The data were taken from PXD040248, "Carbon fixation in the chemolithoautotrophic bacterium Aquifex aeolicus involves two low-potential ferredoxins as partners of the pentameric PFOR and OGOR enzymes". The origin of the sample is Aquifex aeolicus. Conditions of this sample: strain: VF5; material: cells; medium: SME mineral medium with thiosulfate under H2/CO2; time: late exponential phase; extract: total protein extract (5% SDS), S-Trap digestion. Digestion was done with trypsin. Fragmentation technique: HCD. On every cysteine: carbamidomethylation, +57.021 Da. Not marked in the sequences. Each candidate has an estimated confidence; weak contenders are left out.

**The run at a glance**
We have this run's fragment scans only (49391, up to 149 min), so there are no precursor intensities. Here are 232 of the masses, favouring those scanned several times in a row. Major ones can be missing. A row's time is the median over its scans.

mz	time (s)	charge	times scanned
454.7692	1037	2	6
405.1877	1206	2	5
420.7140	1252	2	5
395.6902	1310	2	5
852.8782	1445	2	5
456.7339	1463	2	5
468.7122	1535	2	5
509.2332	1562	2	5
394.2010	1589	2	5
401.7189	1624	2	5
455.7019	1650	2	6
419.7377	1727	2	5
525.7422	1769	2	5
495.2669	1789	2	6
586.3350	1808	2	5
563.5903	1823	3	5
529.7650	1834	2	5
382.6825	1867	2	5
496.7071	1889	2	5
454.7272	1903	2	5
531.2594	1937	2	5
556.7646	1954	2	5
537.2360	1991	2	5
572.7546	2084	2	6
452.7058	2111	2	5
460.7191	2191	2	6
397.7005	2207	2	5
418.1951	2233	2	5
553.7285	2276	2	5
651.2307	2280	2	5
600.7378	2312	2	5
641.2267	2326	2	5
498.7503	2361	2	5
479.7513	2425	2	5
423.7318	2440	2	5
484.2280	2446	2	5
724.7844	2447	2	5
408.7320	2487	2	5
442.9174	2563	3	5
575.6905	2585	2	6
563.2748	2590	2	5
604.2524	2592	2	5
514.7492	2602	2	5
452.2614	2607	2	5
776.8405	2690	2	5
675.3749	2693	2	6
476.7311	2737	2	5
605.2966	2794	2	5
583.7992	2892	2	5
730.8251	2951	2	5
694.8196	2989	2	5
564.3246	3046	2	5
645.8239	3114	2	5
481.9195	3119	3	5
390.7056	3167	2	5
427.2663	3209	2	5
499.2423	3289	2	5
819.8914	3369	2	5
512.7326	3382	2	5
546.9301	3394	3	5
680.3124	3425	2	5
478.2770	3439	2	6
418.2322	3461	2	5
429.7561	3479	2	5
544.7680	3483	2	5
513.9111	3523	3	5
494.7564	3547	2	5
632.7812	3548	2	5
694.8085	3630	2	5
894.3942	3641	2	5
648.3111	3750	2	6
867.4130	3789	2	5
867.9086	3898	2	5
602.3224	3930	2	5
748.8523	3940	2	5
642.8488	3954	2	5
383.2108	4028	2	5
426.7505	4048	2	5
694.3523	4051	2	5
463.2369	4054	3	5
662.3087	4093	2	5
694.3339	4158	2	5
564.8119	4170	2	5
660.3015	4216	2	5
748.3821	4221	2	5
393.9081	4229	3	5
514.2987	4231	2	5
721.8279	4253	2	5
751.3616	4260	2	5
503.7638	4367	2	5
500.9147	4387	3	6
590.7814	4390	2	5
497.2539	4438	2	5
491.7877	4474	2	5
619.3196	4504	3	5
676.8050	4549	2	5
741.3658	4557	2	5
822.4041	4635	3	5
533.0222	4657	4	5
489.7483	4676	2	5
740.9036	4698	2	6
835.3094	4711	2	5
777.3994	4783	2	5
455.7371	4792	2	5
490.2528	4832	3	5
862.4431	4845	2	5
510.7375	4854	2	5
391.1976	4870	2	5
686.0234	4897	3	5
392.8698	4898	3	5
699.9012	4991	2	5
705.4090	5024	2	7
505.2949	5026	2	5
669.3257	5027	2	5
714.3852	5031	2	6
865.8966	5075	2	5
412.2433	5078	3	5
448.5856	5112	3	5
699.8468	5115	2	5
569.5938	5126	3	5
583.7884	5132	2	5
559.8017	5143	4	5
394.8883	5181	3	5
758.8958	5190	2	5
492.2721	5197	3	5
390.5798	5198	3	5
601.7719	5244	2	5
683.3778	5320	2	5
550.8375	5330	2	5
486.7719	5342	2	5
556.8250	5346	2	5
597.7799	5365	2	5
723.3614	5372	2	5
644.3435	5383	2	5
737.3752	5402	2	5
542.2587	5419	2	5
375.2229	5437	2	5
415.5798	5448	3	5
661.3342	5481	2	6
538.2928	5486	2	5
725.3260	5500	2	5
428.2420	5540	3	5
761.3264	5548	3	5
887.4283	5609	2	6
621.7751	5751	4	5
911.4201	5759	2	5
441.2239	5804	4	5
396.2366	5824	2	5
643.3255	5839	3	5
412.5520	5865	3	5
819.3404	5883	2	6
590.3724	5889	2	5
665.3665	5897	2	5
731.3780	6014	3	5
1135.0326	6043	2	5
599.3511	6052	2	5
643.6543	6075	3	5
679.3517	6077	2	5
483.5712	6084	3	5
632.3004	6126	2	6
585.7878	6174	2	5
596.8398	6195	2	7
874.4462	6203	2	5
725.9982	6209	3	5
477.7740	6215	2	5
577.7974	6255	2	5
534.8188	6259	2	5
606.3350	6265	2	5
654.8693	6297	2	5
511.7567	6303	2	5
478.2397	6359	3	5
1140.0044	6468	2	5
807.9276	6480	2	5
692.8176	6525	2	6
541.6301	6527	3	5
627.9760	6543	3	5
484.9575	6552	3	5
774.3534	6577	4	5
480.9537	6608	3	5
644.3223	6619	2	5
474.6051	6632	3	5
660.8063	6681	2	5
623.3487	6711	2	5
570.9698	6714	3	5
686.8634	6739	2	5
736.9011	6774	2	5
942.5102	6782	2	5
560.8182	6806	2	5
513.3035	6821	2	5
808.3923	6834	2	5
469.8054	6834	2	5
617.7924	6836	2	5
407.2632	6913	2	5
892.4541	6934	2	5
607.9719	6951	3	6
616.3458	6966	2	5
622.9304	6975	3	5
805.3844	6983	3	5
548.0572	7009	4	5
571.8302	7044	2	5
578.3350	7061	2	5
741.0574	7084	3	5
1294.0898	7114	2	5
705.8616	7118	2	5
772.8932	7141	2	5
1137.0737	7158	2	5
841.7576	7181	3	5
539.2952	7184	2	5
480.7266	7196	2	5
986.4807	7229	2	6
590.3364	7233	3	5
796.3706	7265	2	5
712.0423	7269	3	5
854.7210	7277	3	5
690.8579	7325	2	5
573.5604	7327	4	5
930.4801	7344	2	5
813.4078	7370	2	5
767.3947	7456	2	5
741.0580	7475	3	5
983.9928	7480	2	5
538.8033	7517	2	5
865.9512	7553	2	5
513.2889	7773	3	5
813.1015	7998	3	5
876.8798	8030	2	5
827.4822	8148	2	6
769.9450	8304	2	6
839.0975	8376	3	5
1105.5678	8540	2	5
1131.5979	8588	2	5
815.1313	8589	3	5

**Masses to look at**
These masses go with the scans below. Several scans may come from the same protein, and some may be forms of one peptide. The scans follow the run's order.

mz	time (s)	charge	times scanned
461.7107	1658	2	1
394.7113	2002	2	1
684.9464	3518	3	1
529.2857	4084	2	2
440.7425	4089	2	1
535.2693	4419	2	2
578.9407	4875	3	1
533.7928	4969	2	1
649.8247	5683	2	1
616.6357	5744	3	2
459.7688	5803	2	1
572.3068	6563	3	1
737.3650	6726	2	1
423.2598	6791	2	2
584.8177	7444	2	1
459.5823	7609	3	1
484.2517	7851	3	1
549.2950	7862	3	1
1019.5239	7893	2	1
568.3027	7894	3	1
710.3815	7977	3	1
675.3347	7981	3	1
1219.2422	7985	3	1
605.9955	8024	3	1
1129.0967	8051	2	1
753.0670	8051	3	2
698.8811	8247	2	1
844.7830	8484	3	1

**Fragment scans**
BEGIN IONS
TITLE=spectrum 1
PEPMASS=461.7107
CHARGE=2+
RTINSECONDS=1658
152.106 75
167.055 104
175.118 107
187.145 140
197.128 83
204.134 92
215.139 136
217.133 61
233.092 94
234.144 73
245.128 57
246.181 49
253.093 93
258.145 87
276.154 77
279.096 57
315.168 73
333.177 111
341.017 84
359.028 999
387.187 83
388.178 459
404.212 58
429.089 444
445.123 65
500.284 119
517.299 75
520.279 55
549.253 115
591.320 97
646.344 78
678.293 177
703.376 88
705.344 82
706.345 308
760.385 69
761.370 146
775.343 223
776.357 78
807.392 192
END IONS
Best match: FPESEGEK (99%)
From: Uncharacterized protein aq_271 (aq_271, O66628)
Annotated peaks:
m/z 217.13: a2
m/z 245.13: b2
m/z 258.15: y2-H2O
m/z 276.15: y2
m/z 315.17: y3-H2O
m/z 333.18: y3
m/z 388.18: y7^2+
m/z 549.25: y5
m/z 678.29: y6
m/z 775.34: y7

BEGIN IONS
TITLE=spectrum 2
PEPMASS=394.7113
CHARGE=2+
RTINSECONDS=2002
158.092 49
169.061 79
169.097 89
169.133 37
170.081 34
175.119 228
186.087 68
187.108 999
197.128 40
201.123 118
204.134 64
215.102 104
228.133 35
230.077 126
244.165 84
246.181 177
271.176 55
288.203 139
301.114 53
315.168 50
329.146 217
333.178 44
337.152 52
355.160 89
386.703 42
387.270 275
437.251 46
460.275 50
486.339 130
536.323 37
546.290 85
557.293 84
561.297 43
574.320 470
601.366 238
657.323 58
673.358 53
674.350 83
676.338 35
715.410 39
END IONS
Best match: DVNDVVK (60%)
From: Uncharacterized protein aq_271 (aq_271, O66628), if the peptide is right
Annotated peaks:
m/z 187.11: a2
m/z 215.10: b2
m/z 230.08: internal ND
m/z 246.18: y2
m/z 329.15: b3
m/z 460.28: y4
m/z 557.29: y5-NH3
m/z 574.32: y5

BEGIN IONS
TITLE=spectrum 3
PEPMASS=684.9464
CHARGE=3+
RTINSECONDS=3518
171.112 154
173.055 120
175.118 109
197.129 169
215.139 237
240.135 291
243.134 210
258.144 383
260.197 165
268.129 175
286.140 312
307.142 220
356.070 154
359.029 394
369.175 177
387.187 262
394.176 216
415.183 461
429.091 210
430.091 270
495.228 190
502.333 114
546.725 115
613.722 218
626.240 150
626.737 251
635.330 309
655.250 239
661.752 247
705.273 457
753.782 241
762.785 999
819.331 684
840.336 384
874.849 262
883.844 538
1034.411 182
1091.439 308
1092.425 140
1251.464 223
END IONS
Best match: N(deam)GIEIDSACGGHGQCTSCK as its M+1 isotope (90%)
From: 2Fe-2S ferredoxin-5 (fdx5, P59799)
Annotated peaks:
m/z 171.11: internal GI
m/z 173.06: b2
m/z 215.14: internal IE-CO
m/z 243.13: internal IE
m/z 258.14: a3
m/z 268.13: b3-H2O
m/z 286.14: b3
m/z 307.14: y2
m/z 387.19: a4
m/z 394.18: y3
m/z 415.18: b4
m/z 495.23: y4
m/z 626.24: y11^2+
m/z 626.74: b13-NH3^2+
m/z 655.25: y5
m/z 661.75: y12^2+
m/z 705.27: y13^2+
m/z 753.78: y14-H2O^2+
m/z 762.79: y14^2+
m/z 819.33: y15^2+
m/z 840.34: y7
m/z 874.85: y16-H2O^2+
m/z 883.84: y16^2+
m/z 1034.41: y9
m/z 1091.44: y10
m/z 1251.46: y11

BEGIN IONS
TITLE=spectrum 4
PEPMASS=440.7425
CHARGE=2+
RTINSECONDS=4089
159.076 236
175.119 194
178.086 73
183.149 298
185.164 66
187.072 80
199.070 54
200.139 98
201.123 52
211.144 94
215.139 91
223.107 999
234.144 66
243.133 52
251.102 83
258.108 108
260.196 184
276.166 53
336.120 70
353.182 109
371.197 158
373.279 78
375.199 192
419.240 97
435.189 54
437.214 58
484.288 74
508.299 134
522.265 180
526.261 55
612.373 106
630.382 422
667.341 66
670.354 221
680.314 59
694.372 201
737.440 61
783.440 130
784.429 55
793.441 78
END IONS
Best match: SYEQLLK (90%)
From: Uncharacterized protein aq_271 (aq_271, O66628)
Annotated peaks:
m/z 223.11: a2
m/z 251.10: b2
m/z 260.20: y2
m/z 373.28: y3
m/z 612.37: y5-H2O
m/z 630.38: y5
m/z 793.44: y6

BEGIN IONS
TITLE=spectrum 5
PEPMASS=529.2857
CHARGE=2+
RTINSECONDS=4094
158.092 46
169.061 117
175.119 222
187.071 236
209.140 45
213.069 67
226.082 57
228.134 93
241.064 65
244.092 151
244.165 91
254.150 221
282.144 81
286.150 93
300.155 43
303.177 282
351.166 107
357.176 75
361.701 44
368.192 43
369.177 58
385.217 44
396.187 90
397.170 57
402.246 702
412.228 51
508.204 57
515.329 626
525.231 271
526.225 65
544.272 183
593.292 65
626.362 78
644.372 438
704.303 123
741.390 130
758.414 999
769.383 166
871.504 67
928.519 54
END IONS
Best match: EGINEIVQR (99%)
From: Uncharacterized protein aq_271 (aq_271, O66628)
Annotated peaks:
m/z 158.09: y1-NH3
m/z 169.06: b2-H2O
m/z 175.12: y1
m/z 187.07: b2
m/z 226.08: internal NE-H2O
m/z 228.13: internal IN
m/z 244.09: internal NE
m/z 282.14: b3-H2O
m/z 286.15: y2-NH3
m/z 300.16: b3
m/z 303.18: y2
m/z 357.18: internal INE
m/z 385.22: y3-NH3
m/z 396.19: b4-H2O
m/z 397.17: b4-NH3
m/z 402.25: y3
m/z 515.33: y4
m/z 525.23: b5-H2O
m/z 626.36: y5-H2O
m/z 644.37: y5
m/z 741.39: y6-NH3
m/z 758.41: y6
m/z 871.50: y7
m/z 928.52: y8

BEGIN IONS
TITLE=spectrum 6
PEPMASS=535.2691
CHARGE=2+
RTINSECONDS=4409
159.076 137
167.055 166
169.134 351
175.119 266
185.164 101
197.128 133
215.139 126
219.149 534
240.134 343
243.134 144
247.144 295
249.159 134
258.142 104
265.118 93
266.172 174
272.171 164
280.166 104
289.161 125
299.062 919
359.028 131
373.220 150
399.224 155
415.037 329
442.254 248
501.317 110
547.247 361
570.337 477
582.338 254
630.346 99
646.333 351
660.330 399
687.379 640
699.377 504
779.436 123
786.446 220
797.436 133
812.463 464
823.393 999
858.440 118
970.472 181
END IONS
Best match: VFYIEENR (99%)
From: Uncharacterized protein aq_271 (aq_271, O66628)
Annotated peaks:
m/z 175.12: y1
m/z 219.15: a2
m/z 247.14: b2
m/z 265.12: y4-H2O^2+
m/z 289.16: y2
m/z 547.25: y4
m/z 660.33: y5
m/z 823.39: y6

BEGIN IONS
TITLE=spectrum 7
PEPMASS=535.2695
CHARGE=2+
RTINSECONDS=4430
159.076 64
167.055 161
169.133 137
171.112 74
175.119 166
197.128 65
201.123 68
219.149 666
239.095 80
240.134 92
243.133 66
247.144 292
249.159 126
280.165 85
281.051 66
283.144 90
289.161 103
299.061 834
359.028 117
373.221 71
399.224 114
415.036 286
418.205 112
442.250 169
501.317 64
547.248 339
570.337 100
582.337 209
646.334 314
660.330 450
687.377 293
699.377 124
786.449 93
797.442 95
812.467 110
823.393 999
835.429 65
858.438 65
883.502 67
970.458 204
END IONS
Same precursor as scan 6 and at about the same time. The peaks in common include that scan's b2, y1, y2, y4, y5 and y6.
Best match: VFYIEENR (99%)
From: Uncharacterized protein aq_271 (aq_271, O66628)
Annotated peaks:
m/z 175.12: y1
m/z 219.15: a2
m/z 243.13: internal IE
m/z 247.14: b2
m/z 289.16: y2
m/z 418.21: y3
m/z 547.25: y4
m/z 660.33: y5
m/z 823.39: y6
m/z 970.46: y7

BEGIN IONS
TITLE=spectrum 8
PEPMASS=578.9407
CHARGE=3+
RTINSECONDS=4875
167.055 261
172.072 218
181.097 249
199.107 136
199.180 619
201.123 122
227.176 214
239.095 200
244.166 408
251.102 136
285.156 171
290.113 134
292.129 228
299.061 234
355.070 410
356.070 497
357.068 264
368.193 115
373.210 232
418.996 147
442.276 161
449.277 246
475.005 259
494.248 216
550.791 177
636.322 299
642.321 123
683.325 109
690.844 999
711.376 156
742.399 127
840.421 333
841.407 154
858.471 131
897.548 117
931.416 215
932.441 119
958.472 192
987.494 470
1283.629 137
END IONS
Best match: GDYQGNLFENHEAIK (90%)
From: Uncharacterized protein aq_271 (aq_271, O66628)
Annotated peaks:
m/z 494.25: y8^2+
m/z 550.79: y9^2+
m/z 636.32: y11^2+
m/z 711.38: y6
m/z 840.42: y7
m/z 987.49: y8

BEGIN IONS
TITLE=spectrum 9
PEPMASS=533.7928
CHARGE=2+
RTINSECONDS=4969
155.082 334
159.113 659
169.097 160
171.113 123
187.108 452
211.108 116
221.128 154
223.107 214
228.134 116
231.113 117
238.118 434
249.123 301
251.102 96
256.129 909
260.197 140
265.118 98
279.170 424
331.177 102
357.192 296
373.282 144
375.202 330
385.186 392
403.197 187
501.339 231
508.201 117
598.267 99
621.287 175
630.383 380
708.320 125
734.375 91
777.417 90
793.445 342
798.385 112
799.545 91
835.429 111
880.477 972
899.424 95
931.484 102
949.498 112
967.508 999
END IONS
Relative to scan 4, the neutral mass is about 186.10 Da heavier. Shared peaks include that scan's y2, y3, y5 and y6.
Best match: VSSYEQLLK (99%)
From: Uncharacterized protein aq_271 (aq_271, O66628)
Annotated peaks:
m/z 159.11: a2
m/z 169.10: b2-H2O
m/z 187.11: b2
m/z 223.11: internal SY-CO
m/z 251.10: internal SY
m/z 256.13: b3-H2O
m/z 260.20: y2
m/z 373.28: y3
m/z 501.34: y4
m/z 508.20: internal SYEQ
m/z 630.38: y5
m/z 793.45: y6
m/z 880.48: y7
m/z 949.50: y8-H2O
m/z 967.51: y8

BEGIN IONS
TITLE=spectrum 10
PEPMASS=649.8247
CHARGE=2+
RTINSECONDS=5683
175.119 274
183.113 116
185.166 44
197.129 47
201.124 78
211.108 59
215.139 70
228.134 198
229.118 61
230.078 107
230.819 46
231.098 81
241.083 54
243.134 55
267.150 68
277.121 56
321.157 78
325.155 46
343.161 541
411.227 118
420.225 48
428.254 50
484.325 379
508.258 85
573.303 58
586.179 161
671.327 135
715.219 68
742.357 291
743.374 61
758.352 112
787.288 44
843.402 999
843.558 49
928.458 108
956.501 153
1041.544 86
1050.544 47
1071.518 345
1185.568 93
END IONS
Best match: LNDITAYTTMR (99%)
From: Uncharacterized protein aq_271 (aq_271, O66628)
Annotated peaks:
m/z 175.12: y1
m/z 197.13: internal IT-H2O
m/z 201.12: internal DI-CO
m/z 211.11: b2-NH3
m/z 215.14: internal IT
m/z 228.13: b2
m/z 229.12: internal DI
m/z 230.08: internal ND
m/z 325.16: b3-H2O
m/z 343.16: b3
m/z 508.26: y4
m/z 671.33: y5
m/z 742.36: y6
m/z 843.40: y7
m/z 956.50: y8
m/z 1071.52: y9
m/z 1185.57: y10

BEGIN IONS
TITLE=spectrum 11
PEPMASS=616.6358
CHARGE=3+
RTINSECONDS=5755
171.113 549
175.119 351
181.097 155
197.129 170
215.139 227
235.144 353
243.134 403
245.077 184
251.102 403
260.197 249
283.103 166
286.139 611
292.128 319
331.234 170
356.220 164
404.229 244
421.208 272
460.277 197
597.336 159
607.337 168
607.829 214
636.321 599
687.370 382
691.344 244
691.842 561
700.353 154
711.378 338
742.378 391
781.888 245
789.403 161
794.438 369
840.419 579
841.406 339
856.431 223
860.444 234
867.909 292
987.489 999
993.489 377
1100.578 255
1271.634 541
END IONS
Compared with scan 8, this peptide measures about 113.09 Da heavier. Recurring here: that scan's y6, y7, y8 and y11^2+.
Best match: LGDYQGNLFENHEAIK (99%)
From: Uncharacterized protein aq_271 (aq_271, O66628)
Annotated peaks:
m/z 171.11: b2
m/z 260.20: y2
m/z 286.14: b3
m/z 292.13: internal YQ
m/z 331.23: y3
m/z 460.28: y4
m/z 597.34: y5
m/z 636.32: y11^2+
m/z 691.34: y12-H2O^2+
m/z 691.84: y12-NH3^2+
m/z 700.35: y12^2+
m/z 711.38: y6
m/z 781.89: y13^2+
m/z 840.42: y7
m/z 867.91: y15^2+
m/z 987.49: y8
m/z 1100.58: y9
m/z 1271.63: y11

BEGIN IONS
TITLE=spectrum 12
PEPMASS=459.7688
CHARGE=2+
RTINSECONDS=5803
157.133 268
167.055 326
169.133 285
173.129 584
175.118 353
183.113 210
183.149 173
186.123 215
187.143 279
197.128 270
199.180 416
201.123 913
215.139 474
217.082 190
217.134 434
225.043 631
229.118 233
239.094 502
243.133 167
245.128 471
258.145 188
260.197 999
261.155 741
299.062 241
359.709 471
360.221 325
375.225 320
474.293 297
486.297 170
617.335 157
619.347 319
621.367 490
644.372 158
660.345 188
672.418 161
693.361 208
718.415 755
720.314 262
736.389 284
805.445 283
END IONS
Best match: ISPFVDLK (99%)
From: Uncharacterized protein aq_271 (aq_271, O66628)
Annotated peaks:
m/z 173.13: a2
m/z 183.11: b2-H2O
m/z 201.12: b2
m/z 260.20: y2
m/z 359.71: y6^2+
m/z 375.23: y3
m/z 474.29: y4
m/z 621.37: y5
m/z 718.42: y6
m/z 805.45: y7

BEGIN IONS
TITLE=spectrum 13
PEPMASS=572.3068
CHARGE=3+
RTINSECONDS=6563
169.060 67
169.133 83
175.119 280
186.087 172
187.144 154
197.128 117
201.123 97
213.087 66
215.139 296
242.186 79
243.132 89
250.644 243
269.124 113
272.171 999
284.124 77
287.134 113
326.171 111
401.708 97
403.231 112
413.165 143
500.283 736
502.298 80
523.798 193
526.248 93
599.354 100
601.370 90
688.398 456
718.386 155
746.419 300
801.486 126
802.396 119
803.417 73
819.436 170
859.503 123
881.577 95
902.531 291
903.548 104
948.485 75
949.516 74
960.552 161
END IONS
Best match: LKPGEEIETFAPLDR (99%)
From: Uncharacterized protein aq_271 (aq_271, O66628)
Annotated peaks:
m/z 175.12: y1
m/z 242.19: b2
m/z 250.64: y4^2+
m/z 284.12: internal PGE
m/z 326.17: internal PLD
m/z 401.71: y7-NH3^2+
m/z 403.23: y3
m/z 413.17: internal PGEE
m/z 500.28: y4
m/z 526.25: internal PGEEI
m/z 718.39: y6
m/z 819.44: y7
m/z 948.49: y8

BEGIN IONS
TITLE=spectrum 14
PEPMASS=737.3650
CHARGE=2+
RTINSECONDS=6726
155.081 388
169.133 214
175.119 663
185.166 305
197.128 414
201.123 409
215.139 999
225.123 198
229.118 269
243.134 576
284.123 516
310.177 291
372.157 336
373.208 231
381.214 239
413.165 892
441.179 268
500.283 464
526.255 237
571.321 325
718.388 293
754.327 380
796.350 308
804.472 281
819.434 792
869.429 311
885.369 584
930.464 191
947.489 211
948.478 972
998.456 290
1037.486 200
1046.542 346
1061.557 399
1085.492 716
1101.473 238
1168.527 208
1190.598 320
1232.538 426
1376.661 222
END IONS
Relative to scan 13, the neutral mass is about 241.18 Da lighter. The peaks in common include that scan's y1, y4, y6, y7 and y8.
Best match: PGEEIETFAPLDR (99%)
From: Uncharacterized protein aq_271 (aq_271, O66628)
Annotated peaks:
m/z 155.08: b2
m/z 175.12: y1
m/z 201.12: internal LD-CO
m/z 215.14: internal EI-CO
m/z 225.12: internal EI-H2O
m/z 229.12: internal LD
m/z 243.13: internal EI
m/z 284.12: b3
m/z 413.17: b4
m/z 500.28: y4
m/z 526.26: b5
m/z 571.32: y5
m/z 718.39: y6
m/z 819.43: y7
m/z 930.46: y8-H2O
m/z 948.48: y8
m/z 1061.56: y9
m/z 1190.60: y10
m/z 1376.66: y12

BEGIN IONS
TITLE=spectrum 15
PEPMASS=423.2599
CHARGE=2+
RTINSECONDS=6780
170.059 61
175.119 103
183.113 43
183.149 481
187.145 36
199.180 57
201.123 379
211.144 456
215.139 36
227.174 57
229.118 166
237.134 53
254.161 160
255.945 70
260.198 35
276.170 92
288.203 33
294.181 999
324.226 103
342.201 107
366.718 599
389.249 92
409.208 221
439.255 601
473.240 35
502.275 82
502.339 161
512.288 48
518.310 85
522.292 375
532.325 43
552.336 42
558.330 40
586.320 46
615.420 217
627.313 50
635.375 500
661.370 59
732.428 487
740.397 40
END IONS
Best match: LPLIDFK (98%)
From: Uncharacterized protein aq_271 (aq_271, O66628)
Annotated peaks:
m/z 183.15: a2
m/z 199.18: internal LI-CO
m/z 201.12: internal ID-CO
m/z 211.14: b2
m/z 227.17: internal LI
m/z 229.12: internal ID
m/z 276.17: y2-H2O
m/z 294.18: y2
m/z 324.23: b3
m/z 342.20: internal LID
m/z 366.72: y6^2+
m/z 409.21: y3
m/z 439.26: internal PLID
m/z 522.29: y4
m/z 552.34: b5
m/z 586.32: internal PLIDF
m/z 635.38: y5
m/z 732.43: y6

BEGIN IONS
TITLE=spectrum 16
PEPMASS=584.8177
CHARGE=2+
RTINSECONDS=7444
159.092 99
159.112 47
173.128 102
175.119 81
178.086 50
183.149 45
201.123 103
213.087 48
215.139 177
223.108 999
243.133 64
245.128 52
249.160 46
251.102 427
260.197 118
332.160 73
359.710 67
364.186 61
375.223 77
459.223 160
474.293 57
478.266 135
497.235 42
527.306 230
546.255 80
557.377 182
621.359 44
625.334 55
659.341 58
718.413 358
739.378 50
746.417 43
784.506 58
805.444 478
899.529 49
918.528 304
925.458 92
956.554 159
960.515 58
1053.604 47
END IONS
Compared with scan 12, the neutral mass is about 250.10 Da heavier. Recurring here: that scan's y2, y3, y4, y5, y6, y6^2+ and y7.
Best match: SYISPFVDLK (99%)
From: Uncharacterized protein aq_271 (aq_271, O66628)
Annotated peaks:
m/z 173.13: internal IS-CO
m/z 201.12: internal IS
m/z 223.11: a2
m/z 245.13: internal PF
m/z 251.10: b2
m/z 260.20: y2
m/z 332.16: internal SPF
m/z 359.71: y6^2+
m/z 364.19: b3
m/z 375.22: y3
m/z 459.22: internal PFVD
m/z 474.29: y4
m/z 621.36: y5
m/z 718.41: y6
m/z 805.44: y7
m/z 918.53: y8

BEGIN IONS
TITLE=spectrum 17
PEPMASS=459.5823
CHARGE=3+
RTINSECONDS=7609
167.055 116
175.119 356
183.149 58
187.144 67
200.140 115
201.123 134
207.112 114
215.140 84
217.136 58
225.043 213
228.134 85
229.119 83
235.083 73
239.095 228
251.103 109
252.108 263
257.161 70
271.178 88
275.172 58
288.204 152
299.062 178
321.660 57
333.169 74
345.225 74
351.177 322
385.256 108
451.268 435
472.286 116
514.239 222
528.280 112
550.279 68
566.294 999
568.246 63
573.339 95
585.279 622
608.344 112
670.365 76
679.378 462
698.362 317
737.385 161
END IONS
Best match: NHVYALLDYLR (99%)
From: Uncharacterized protein aq_271 (aq_271, O66628)
Annotated peaks:
m/z 175.12: y1
m/z 201.12: internal LD-CO
m/z 229.12: internal LD
m/z 235.08: b2-NH3
m/z 252.11: b2
m/z 271.18: y2-NH3
m/z 288.20: y2
m/z 333.17: b3-H2O
m/z 351.18: b3
m/z 451.27: y3
m/z 514.24: b4
m/z 566.29: y4
m/z 568.25: b5-NH3
m/z 585.28: b5
m/z 670.37: a6
m/z 679.38: y5
m/z 698.36: b6

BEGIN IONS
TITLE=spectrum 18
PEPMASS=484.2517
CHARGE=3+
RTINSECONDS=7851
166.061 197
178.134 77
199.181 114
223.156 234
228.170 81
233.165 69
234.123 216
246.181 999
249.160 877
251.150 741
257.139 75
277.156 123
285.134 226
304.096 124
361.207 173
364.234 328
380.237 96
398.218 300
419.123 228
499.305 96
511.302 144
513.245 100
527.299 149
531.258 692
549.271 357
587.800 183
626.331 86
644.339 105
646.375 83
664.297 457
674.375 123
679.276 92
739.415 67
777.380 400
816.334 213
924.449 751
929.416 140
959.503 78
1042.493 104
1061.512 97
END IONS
Best match: YLLHFLDGMDVK (99%)
From: Uncharacterized protein aq_271 (aq_271, O66628)
Annotated peaks:
m/z 223.16: internal LH-CO
m/z 228.17: y2-H2O
m/z 246.18: y2
m/z 249.16: a2
m/z 251.15: internal LH
m/z 257.14: internal HF-CO
m/z 277.16: b2
m/z 285.13: internal HF
m/z 304.10: internal DGM
m/z 361.21: y3
m/z 364.23: internal LLH
m/z 398.22: internal LHF
m/z 419.12: internal DGMD
m/z 499.31: a4
m/z 511.30: internal LLHF
m/z 513.25: internal HFLD
m/z 527.30: b4
m/z 531.26: y9^2+
m/z 549.27: y5
m/z 587.80: y10^2+
m/z 644.34: y11^2+
m/z 646.38: a5
m/z 664.30: y6
m/z 674.38: b5
m/z 777.38: y7
m/z 924.45: y8
m/z 959.50: b8
m/z 1061.51: y9

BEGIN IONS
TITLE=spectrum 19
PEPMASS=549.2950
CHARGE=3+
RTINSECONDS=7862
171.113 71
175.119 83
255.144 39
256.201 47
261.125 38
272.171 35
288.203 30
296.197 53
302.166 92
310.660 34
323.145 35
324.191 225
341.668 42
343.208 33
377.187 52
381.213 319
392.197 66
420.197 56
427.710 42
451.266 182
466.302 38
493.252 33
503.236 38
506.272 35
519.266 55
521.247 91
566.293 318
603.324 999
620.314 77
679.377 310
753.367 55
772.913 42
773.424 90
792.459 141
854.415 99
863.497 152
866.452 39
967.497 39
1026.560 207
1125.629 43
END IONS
Against scan 17, this peptide measures about 269.14 Da heavier. Recurring here: that scan's y1, y2, y3, y4 and y5. Shifted by that mass: scan 17's b2 to 521.25 (b5 here), b3 to 620.31 (b6 here), b5 to 854.42 (b8 here), b6 to 967.50 (b9 here).
Best match: TPANHVYALLDYLR (99%)
From: Uncharacterized protein aq_271 (aq_271, O66628)
Annotated peaks:
m/z 171.11: a2
m/z 175.12: y1
m/z 261.13: b5^2+
m/z 288.20: y2
m/z 310.66: b6^2+
m/z 323.15: internal ANH
m/z 392.20: b7^2+
m/z 420.20: internal PANH
m/z 427.71: b8^2+
m/z 451.27: y3
m/z 493.25: a5
m/z 503.24: b5-H2O
m/z 519.27: internal PANHV
m/z 521.25: b5
m/z 566.29: y4
m/z 620.31: b6
m/z 679.38: y5
m/z 772.91: y13^2+
m/z 792.46: y6
m/z 854.42: b8
m/z 863.50: y7
m/z 967.50: b9
m/z 1026.56: y8
m/z 1125.63: y9

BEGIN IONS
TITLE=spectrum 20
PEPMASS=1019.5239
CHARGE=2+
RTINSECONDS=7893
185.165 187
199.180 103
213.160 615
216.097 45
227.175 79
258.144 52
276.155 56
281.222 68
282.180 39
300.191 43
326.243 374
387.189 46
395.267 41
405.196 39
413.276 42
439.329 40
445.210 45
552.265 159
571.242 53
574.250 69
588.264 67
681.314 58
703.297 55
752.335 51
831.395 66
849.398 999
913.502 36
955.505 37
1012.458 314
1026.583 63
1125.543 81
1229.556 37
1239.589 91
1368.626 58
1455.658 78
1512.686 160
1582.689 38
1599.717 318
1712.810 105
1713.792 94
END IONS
Best match: VLIISGSENLYPAEFEEK (99%)
From: 2Fe-2S ferredoxin-5 (fdx5, P59799)
Annotated peaks:
m/z 185.17: a2
m/z 199.18: internal LI-CO
m/z 213.16: b2
m/z 227.18: internal LI
m/z 258.14: y2-H2O
m/z 276.16: y2
m/z 326.24: b3
m/z 387.19: y3-H2O
m/z 405.20: y3
m/z 439.33: b4
m/z 445.21: internal PAEF
m/z 552.27: y4
m/z 574.25: internal PAEFE
m/z 681.31: y5
m/z 703.30: internal PAEFEE
m/z 831.40: y7-H2O
m/z 849.40: y7
m/z 913.50: b9
m/z 1012.46: y8
m/z 1026.58: b10
m/z 1125.54: y9
m/z 1239.59: y10
m/z 1368.63: y11
m/z 1455.66: y12
m/z 1512.69: y13
m/z 1582.69: y14-NH3
m/z 1599.72: y14
m/z 1712.81: y15

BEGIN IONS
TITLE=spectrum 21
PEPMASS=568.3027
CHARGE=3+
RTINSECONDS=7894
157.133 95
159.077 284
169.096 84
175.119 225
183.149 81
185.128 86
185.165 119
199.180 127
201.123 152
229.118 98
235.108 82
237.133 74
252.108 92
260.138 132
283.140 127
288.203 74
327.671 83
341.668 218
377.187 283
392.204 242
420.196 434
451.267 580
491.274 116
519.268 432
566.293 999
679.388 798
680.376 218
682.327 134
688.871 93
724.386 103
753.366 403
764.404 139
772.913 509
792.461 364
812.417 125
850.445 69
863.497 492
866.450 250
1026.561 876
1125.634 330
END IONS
Against scan 19, this peptide measures about 57.02 Da heavier. The peaks in common include scan 19's y2, y3, y4, y6, y7, y8, y9 and y13^2+.
Best match: GTPANHVYALLDYLR (99%)
From: Uncharacterized protein aq_271 (aq_271, O66628)
Annotated peaks:
m/z 157.13: internal AL-CO
m/z 159.08: b2
m/z 169.10: internal PA
m/z 175.12: y1
m/z 185.13: internal AL
m/z 201.12: internal LD-CO
m/z 229.12: internal LD
m/z 235.11: internal YA
m/z 237.13: internal HV
m/z 252.11: internal NH
m/z 283.14: internal PAN
m/z 288.20: y2
m/z 420.20: internal PANH
m/z 451.27: y3
m/z 519.27: internal PANHV
m/z 566.29: y4
m/z 682.33: internal PANHVY
m/z 688.87: y11^2+
m/z 724.39: y12^2+
m/z 764.40: y13-NH3^2+
m/z 772.91: y13^2+
m/z 792.46: y6
m/z 863.50: y7
m/z 1026.56: y8
m/z 1125.63: y9

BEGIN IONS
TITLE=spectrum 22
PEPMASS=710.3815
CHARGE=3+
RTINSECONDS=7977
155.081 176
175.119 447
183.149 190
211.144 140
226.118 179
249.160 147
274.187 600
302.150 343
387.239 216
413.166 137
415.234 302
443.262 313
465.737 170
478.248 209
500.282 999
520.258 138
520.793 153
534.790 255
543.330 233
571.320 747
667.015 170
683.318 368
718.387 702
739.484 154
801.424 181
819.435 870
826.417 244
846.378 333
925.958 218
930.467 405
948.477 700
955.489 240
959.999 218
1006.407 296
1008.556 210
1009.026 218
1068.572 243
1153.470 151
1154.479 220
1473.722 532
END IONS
Relative to scan 13, the neutral mass is about 414.22 Da heavier. Shared peaks include that scan's y1, y4, y6, y7 and y8.
Best match: IPGFLKPGEEIETFAPLDR (99%)
From: Uncharacterized protein aq_271 (aq_271, O66628)
Annotated peaks:
m/z 155.08: internal PG
m/z 175.12: y1
m/z 183.15: a2
m/z 211.14: b2
m/z 302.15: internal PGF
m/z 387.24: a4
m/z 413.17: internal PGEE
m/z 415.23: b4
m/z 465.74: y8-H2O^2+
m/z 500.28: y4
m/z 534.79: b10^2+
m/z 543.33: internal PGFLK
m/z 571.32: y5
m/z 718.39: y6
m/z 819.44: y7
m/z 930.47: y8-H2O
m/z 948.48: y8
m/z 960.00: y17^2+
m/z 1068.57: b10
m/z 1473.72: y13

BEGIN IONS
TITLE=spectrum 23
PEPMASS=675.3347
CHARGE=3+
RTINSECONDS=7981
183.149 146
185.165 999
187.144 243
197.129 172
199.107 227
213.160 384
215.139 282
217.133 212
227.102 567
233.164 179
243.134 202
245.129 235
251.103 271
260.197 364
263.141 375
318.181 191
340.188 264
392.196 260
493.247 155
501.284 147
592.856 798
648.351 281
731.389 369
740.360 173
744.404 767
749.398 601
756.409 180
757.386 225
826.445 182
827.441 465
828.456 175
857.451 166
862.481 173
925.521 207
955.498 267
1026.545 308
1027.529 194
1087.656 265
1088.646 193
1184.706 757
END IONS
Best match: VIYSSADDFAQAMVEHLK (90%)
From: Chromosomal replication initiator protein DnaA (dnaA, O66659)
Annotated peaks:
m/z 185.17: a2
m/z 213.16: b2
m/z 260.20: y2
m/z 756.41: y6
m/z 827.44: y7
m/z 955.50: y8
m/z 1026.55: y9
Probable second peptide in the scan: AGKPFFTIEPEIVDKDGNKVPPNTVGFLVIK, 5+, precursor 674.77. Ions: b5 501.28, b6 648.35, b7 749.40, b8 862.48, y10 1087.66, y11 1184.71

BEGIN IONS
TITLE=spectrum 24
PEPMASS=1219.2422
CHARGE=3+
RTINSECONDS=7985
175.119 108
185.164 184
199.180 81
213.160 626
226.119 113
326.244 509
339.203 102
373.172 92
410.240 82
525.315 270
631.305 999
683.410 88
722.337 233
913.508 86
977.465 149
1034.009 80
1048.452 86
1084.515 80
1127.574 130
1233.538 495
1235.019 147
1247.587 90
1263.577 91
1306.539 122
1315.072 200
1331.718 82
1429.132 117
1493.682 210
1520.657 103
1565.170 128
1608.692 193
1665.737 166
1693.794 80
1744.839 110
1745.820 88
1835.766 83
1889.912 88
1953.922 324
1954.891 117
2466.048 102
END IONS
Best match: VLIISGSENLYPAEFEEKDTLEENGMDPETER as its M+1 isotope (90%)
From: 2Fe-2S ferredoxin-5 (fdx5, P59799)
Annotated peaks:
m/z 175.12: y1
m/z 185.16: a2
m/z 213.16: b2
m/z 326.24: b3
m/z 373.17: internal EKD
m/z 631.31: y5
m/z 913.51: b9
m/z 1048.45: y9
m/z 1233.54: y21^2+
m/z 1306.54: y11
m/z 1315.07: y22^2+
m/z 1520.66: y13
m/z 1565.17: y27^2+
m/z 1608.69: y28^2+
m/z 2466.05: y21

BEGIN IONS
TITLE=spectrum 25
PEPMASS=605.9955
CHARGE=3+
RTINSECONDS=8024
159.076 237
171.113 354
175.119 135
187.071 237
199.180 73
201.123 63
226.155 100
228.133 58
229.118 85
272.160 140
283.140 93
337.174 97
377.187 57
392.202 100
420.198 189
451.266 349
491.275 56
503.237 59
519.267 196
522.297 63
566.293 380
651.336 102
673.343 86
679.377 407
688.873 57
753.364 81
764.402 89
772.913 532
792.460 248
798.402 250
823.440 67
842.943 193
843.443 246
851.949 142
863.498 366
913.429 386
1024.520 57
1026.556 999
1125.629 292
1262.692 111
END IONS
Relative to scan 21, this peptide measures about 113.08 Da heavier. Recurring here: scan 21's y3, y4, y6, y7, y8, y9, y11^2+ and y13^2+. Moved by the same mass: that scan's b2 to 272.16 (b3 here).
Best match: IGTPANHVYALLDYLR (99%)
From: Uncharacterized protein aq_271 (aq_271, O66628)
Annotated peaks:
m/z 159.08: internal GT
m/z 171.11: b2
m/z 175.12: y1
m/z 201.12: internal LD-CO
m/z 229.12: internal LD
m/z 272.16: b3
m/z 283.14: internal PAN
m/z 337.17: b7-H2O^2+
m/z 420.20: internal PANH
m/z 451.27: y3
m/z 519.27: internal PANHV
m/z 566.29: y4
m/z 673.34: b7-H2O
m/z 679.38: y5
m/z 688.87: y11^2+
m/z 764.40: y13-NH3^2+
m/z 772.91: y13^2+
m/z 792.46: y6
m/z 823.44: y14^2+
m/z 842.94: y15-H2O^2+
m/z 843.44: y15-NH3^2+
m/z 851.95: y15^2+
m/z 863.50: y7
m/z 1024.52: b10
m/z 1026.56: y8
m/z 1125.63: y9
m/z 1262.69: y10

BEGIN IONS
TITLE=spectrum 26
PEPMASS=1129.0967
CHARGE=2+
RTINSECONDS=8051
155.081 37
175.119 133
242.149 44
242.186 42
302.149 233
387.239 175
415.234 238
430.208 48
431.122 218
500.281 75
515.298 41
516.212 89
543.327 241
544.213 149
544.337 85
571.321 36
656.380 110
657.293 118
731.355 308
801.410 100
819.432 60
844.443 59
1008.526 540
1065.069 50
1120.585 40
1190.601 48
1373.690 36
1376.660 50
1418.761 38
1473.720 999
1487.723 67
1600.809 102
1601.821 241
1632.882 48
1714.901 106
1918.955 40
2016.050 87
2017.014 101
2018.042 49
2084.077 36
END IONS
Against scan 22, the neutral mass is about 128.06 Da heavier. The peaks in common include scan 22's y1, y4, y5, y7 and y13.
Best match: GAIPGFLKPGEEIETFAPLDR (99%)
From: Uncharacterized protein aq_271 (aq_271, O66628)
Annotated peaks:
m/z 155.08: internal PG
m/z 175.12: y1
m/z 242.15: b3
m/z 242.19: internal LK
m/z 302.15: internal PGF
m/z 415.23: internal IPGF
m/z 500.28: y4
m/z 543.33: internal PGFLK
m/z 571.32: y5
m/z 656.38: b7
m/z 801.41: y14^2+
m/z 819.43: y7
m/z 1008.53: y18^2+
m/z 1065.07: y19^2+
m/z 1120.59: p-NH3^2+
m/z 1190.60: y10
m/z 1376.66: y12
m/z 1473.72: y13
m/z 1601.82: y14
m/z 1714.90: y15
m/z 2016.05: y18

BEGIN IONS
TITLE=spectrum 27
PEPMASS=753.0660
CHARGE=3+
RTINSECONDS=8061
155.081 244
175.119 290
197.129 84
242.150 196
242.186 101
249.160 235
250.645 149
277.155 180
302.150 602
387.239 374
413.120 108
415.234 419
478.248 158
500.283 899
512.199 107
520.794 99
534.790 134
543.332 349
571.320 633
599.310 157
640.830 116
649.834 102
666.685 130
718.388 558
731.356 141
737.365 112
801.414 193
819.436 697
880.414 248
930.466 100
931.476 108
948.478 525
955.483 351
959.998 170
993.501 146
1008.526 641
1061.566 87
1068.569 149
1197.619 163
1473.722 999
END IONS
Same neutral mass as scan 26, at another charge and at about the same time. The peaks in common include that scan's b3, y1, y4, y5, y7, y13, y14^2+ and y18^2+.
Best match: GAIPGFLKPGEEIETFAPLDR (99%)
From: Uncharacterized protein aq_271 (aq_271, O66628)
Annotated peaks:
m/z 155.08: internal PG
m/z 175.12: y1
m/z 242.15: b3
m/z 242.19: internal LK
m/z 250.65: y4^2+
m/z 277.16: y5-H2O^2+
m/z 302.15: internal PGF
m/z 415.23: internal IPGF
m/z 500.28: y4
m/z 543.33: internal PGFLK
m/z 571.32: y5
m/z 718.39: y6
m/z 737.37: y13^2+
m/z 801.41: y14^2+
m/z 819.44: y7
m/z 930.47: y8-H2O
m/z 931.48: y8-H2O isotope
m/z 948.48: y8
m/z 960.00: y17^2+
m/z 1008.53: y18^2+
m/z 1061.57: y9
m/z 1473.72: y13

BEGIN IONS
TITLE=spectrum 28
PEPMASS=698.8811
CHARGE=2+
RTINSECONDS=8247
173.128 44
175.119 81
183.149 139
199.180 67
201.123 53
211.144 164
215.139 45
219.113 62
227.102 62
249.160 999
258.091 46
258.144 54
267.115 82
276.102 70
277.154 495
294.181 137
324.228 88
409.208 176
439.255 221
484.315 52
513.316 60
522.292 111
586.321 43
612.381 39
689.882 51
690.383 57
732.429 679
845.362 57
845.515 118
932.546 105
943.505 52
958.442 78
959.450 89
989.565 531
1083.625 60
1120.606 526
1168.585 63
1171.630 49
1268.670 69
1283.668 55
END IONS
Relative to scan 15, the neutral mass is about 551.24 Da heavier. Shared peaks include scan 15's y2, y3, y4 and y6.
Best match: LYMGSLPLIDFK (99%)
From: Uncharacterized protein aq_271 (aq_271, O66628)
Annotated peaks:
m/z 173.13: internal SL-CO
m/z 183.15: internal LP-CO
m/z 201.12: internal SL
m/z 211.14: internal LP
m/z 249.16: a2
m/z 258.09: internal MGS-H2O
m/z 258.14: internal GSL
m/z 276.10: internal MGS
m/z 277.15: b2
m/z 294.18: y2
m/z 324.23: internal LPL
m/z 409.21: y3
m/z 439.26: internal PLID
m/z 522.29: y4
m/z 586.32: internal PLIDF
m/z 689.88: p-H2O^2+
m/z 690.38: p-H2O^2+ isotope
m/z 732.43: y6
m/z 845.52: y7
m/z 932.55: y8
m/z 989.57: y9
m/z 1120.61: y10
m/z 1283.67: y11

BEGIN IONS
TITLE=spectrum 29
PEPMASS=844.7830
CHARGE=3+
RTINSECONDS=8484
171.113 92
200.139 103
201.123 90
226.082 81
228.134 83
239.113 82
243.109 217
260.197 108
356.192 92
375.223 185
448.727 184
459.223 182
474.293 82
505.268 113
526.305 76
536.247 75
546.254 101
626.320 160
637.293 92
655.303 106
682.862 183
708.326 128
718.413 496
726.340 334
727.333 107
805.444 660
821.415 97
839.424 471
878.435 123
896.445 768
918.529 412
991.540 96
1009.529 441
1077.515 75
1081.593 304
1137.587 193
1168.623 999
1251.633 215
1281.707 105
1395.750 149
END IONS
Relative to scan 16, this peptide measures about 1363.71 Da heavier. Shared peaks include that scan's y2, y3, y4, y6, y7 and y8.
Best match: HTDSLTALGIQNISYISPFVDLK (99%)
From: Uncharacterized protein aq_271 (aq_271, O66628)
Annotated peaks:
m/z 171.11: internal LG
m/z 200.14: internal NI-CO
m/z 201.12: internal SL
m/z 228.13: internal NI
m/z 239.11: b2
m/z 243.11: internal QN
m/z 260.20: y2
m/z 356.19: internal IQN
m/z 375.22: y3
m/z 448.73: b9^2+
m/z 459.22: internal PFVD
m/z 474.29: y4
m/z 505.27: b10^2+
m/z 536.25: b5-H2O
m/z 626.32: b12^2+
m/z 637.29: b6-H2O
m/z 655.30: b6
m/z 682.86: b13^2+
m/z 708.33: b7-H2O
m/z 718.41: y6
m/z 726.34: b7
m/z 805.44: y7
m/z 821.42: b8-H2O
m/z 839.42: b8
m/z 878.44: b9-H2O
m/z 896.45: b9
m/z 918.53: y8
m/z 1009.53: b10
m/z 1081.59: y9
m/z 1137.59: b11
m/z 1168.62: y10
m/z 1251.63: b12
m/z 1281.71: y11
m/z 1395.75: y12

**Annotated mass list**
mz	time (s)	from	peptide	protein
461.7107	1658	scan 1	FPESEGEK	aq_271
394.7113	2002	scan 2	DVNDVVK (uncertain)	aq_271, if the peptide is right
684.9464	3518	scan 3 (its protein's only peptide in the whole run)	N(deam)GIEIDSACGGHGQCTSCK as its M+1 isotope	fdx5 (rests on one peptide)
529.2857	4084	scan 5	EGINEIVQR	aq_271
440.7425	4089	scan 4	SYEQLLK	aq_271
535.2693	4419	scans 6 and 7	VFYIEENR	aq_271
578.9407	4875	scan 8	GDYQGNLFENHEAIK	aq_271
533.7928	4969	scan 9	VSSYEQLLK	aq_271
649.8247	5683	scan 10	LNDITAYTTMR	aq_271
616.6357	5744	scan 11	LGDYQGNLFENHEAIK	aq_271
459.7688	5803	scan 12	ISPFVDLK	aq_271
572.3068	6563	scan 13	LKPGEEIETFAPLDR	aq_271
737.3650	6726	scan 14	PGEEIETFAPLDR	aq_271
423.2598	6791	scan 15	LPLIDFK	aq_271
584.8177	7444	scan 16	SYISPFVDLK	aq_271
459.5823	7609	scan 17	NHVYALLDYLR	aq_271
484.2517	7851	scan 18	YLLHFLDGMDVK	aq_271
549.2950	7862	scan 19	TPANHVYALLDYLR	aq_271
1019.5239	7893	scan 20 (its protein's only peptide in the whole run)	VLIISGSENLYPAEFEEK	fdx5 (rests on one peptide)
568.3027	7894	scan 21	GTPANHVYALLDYLR	aq_271
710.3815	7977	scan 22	IPGFLKPGEEIETFAPLDR	aq_271
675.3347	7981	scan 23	VIYSSADDFAQAMVEHLK	dnaA
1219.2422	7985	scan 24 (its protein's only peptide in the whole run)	VLIISGSENLYPAEFEEKDTLEENGMDPETER as its M+1 isotope	fdx5 (rests on one peptide)
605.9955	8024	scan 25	IGTPANHVYALLDYLR	aq_271
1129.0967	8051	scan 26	GAIPGFLKPGEEIETFAPLDR	aq_271
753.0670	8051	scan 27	GAIPGFLKPGEEIETFAPLDR	aq_271
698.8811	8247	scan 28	LYMGSLPLIDFK	aq_271
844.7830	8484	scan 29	HTDSLTALGIQNISYISPFVDLK	aq_271

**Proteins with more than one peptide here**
- Scans 1, 4, 5, 6, 7, 8, 9, 10, 11, 12, 13, 14, 15, 16, 17, 18, 19, 21, 22, 25, 26, 27, 28 and 29: 22 peptides of Uncharacterized protein aq_271 (aq_271, O66628). These scans cover residues 11-26, 118-140, 142-149, 230-240, 244-255, 257-281, 309-341 and 349-365 of its 403 residues. Scan 2 may belong here too.
- Scans 3, 20 and 24: 3 peptides of 2Fe-2S ferredoxin-5 (fdx5, P59799). These scans cover residues 28-78 of its 96 residues.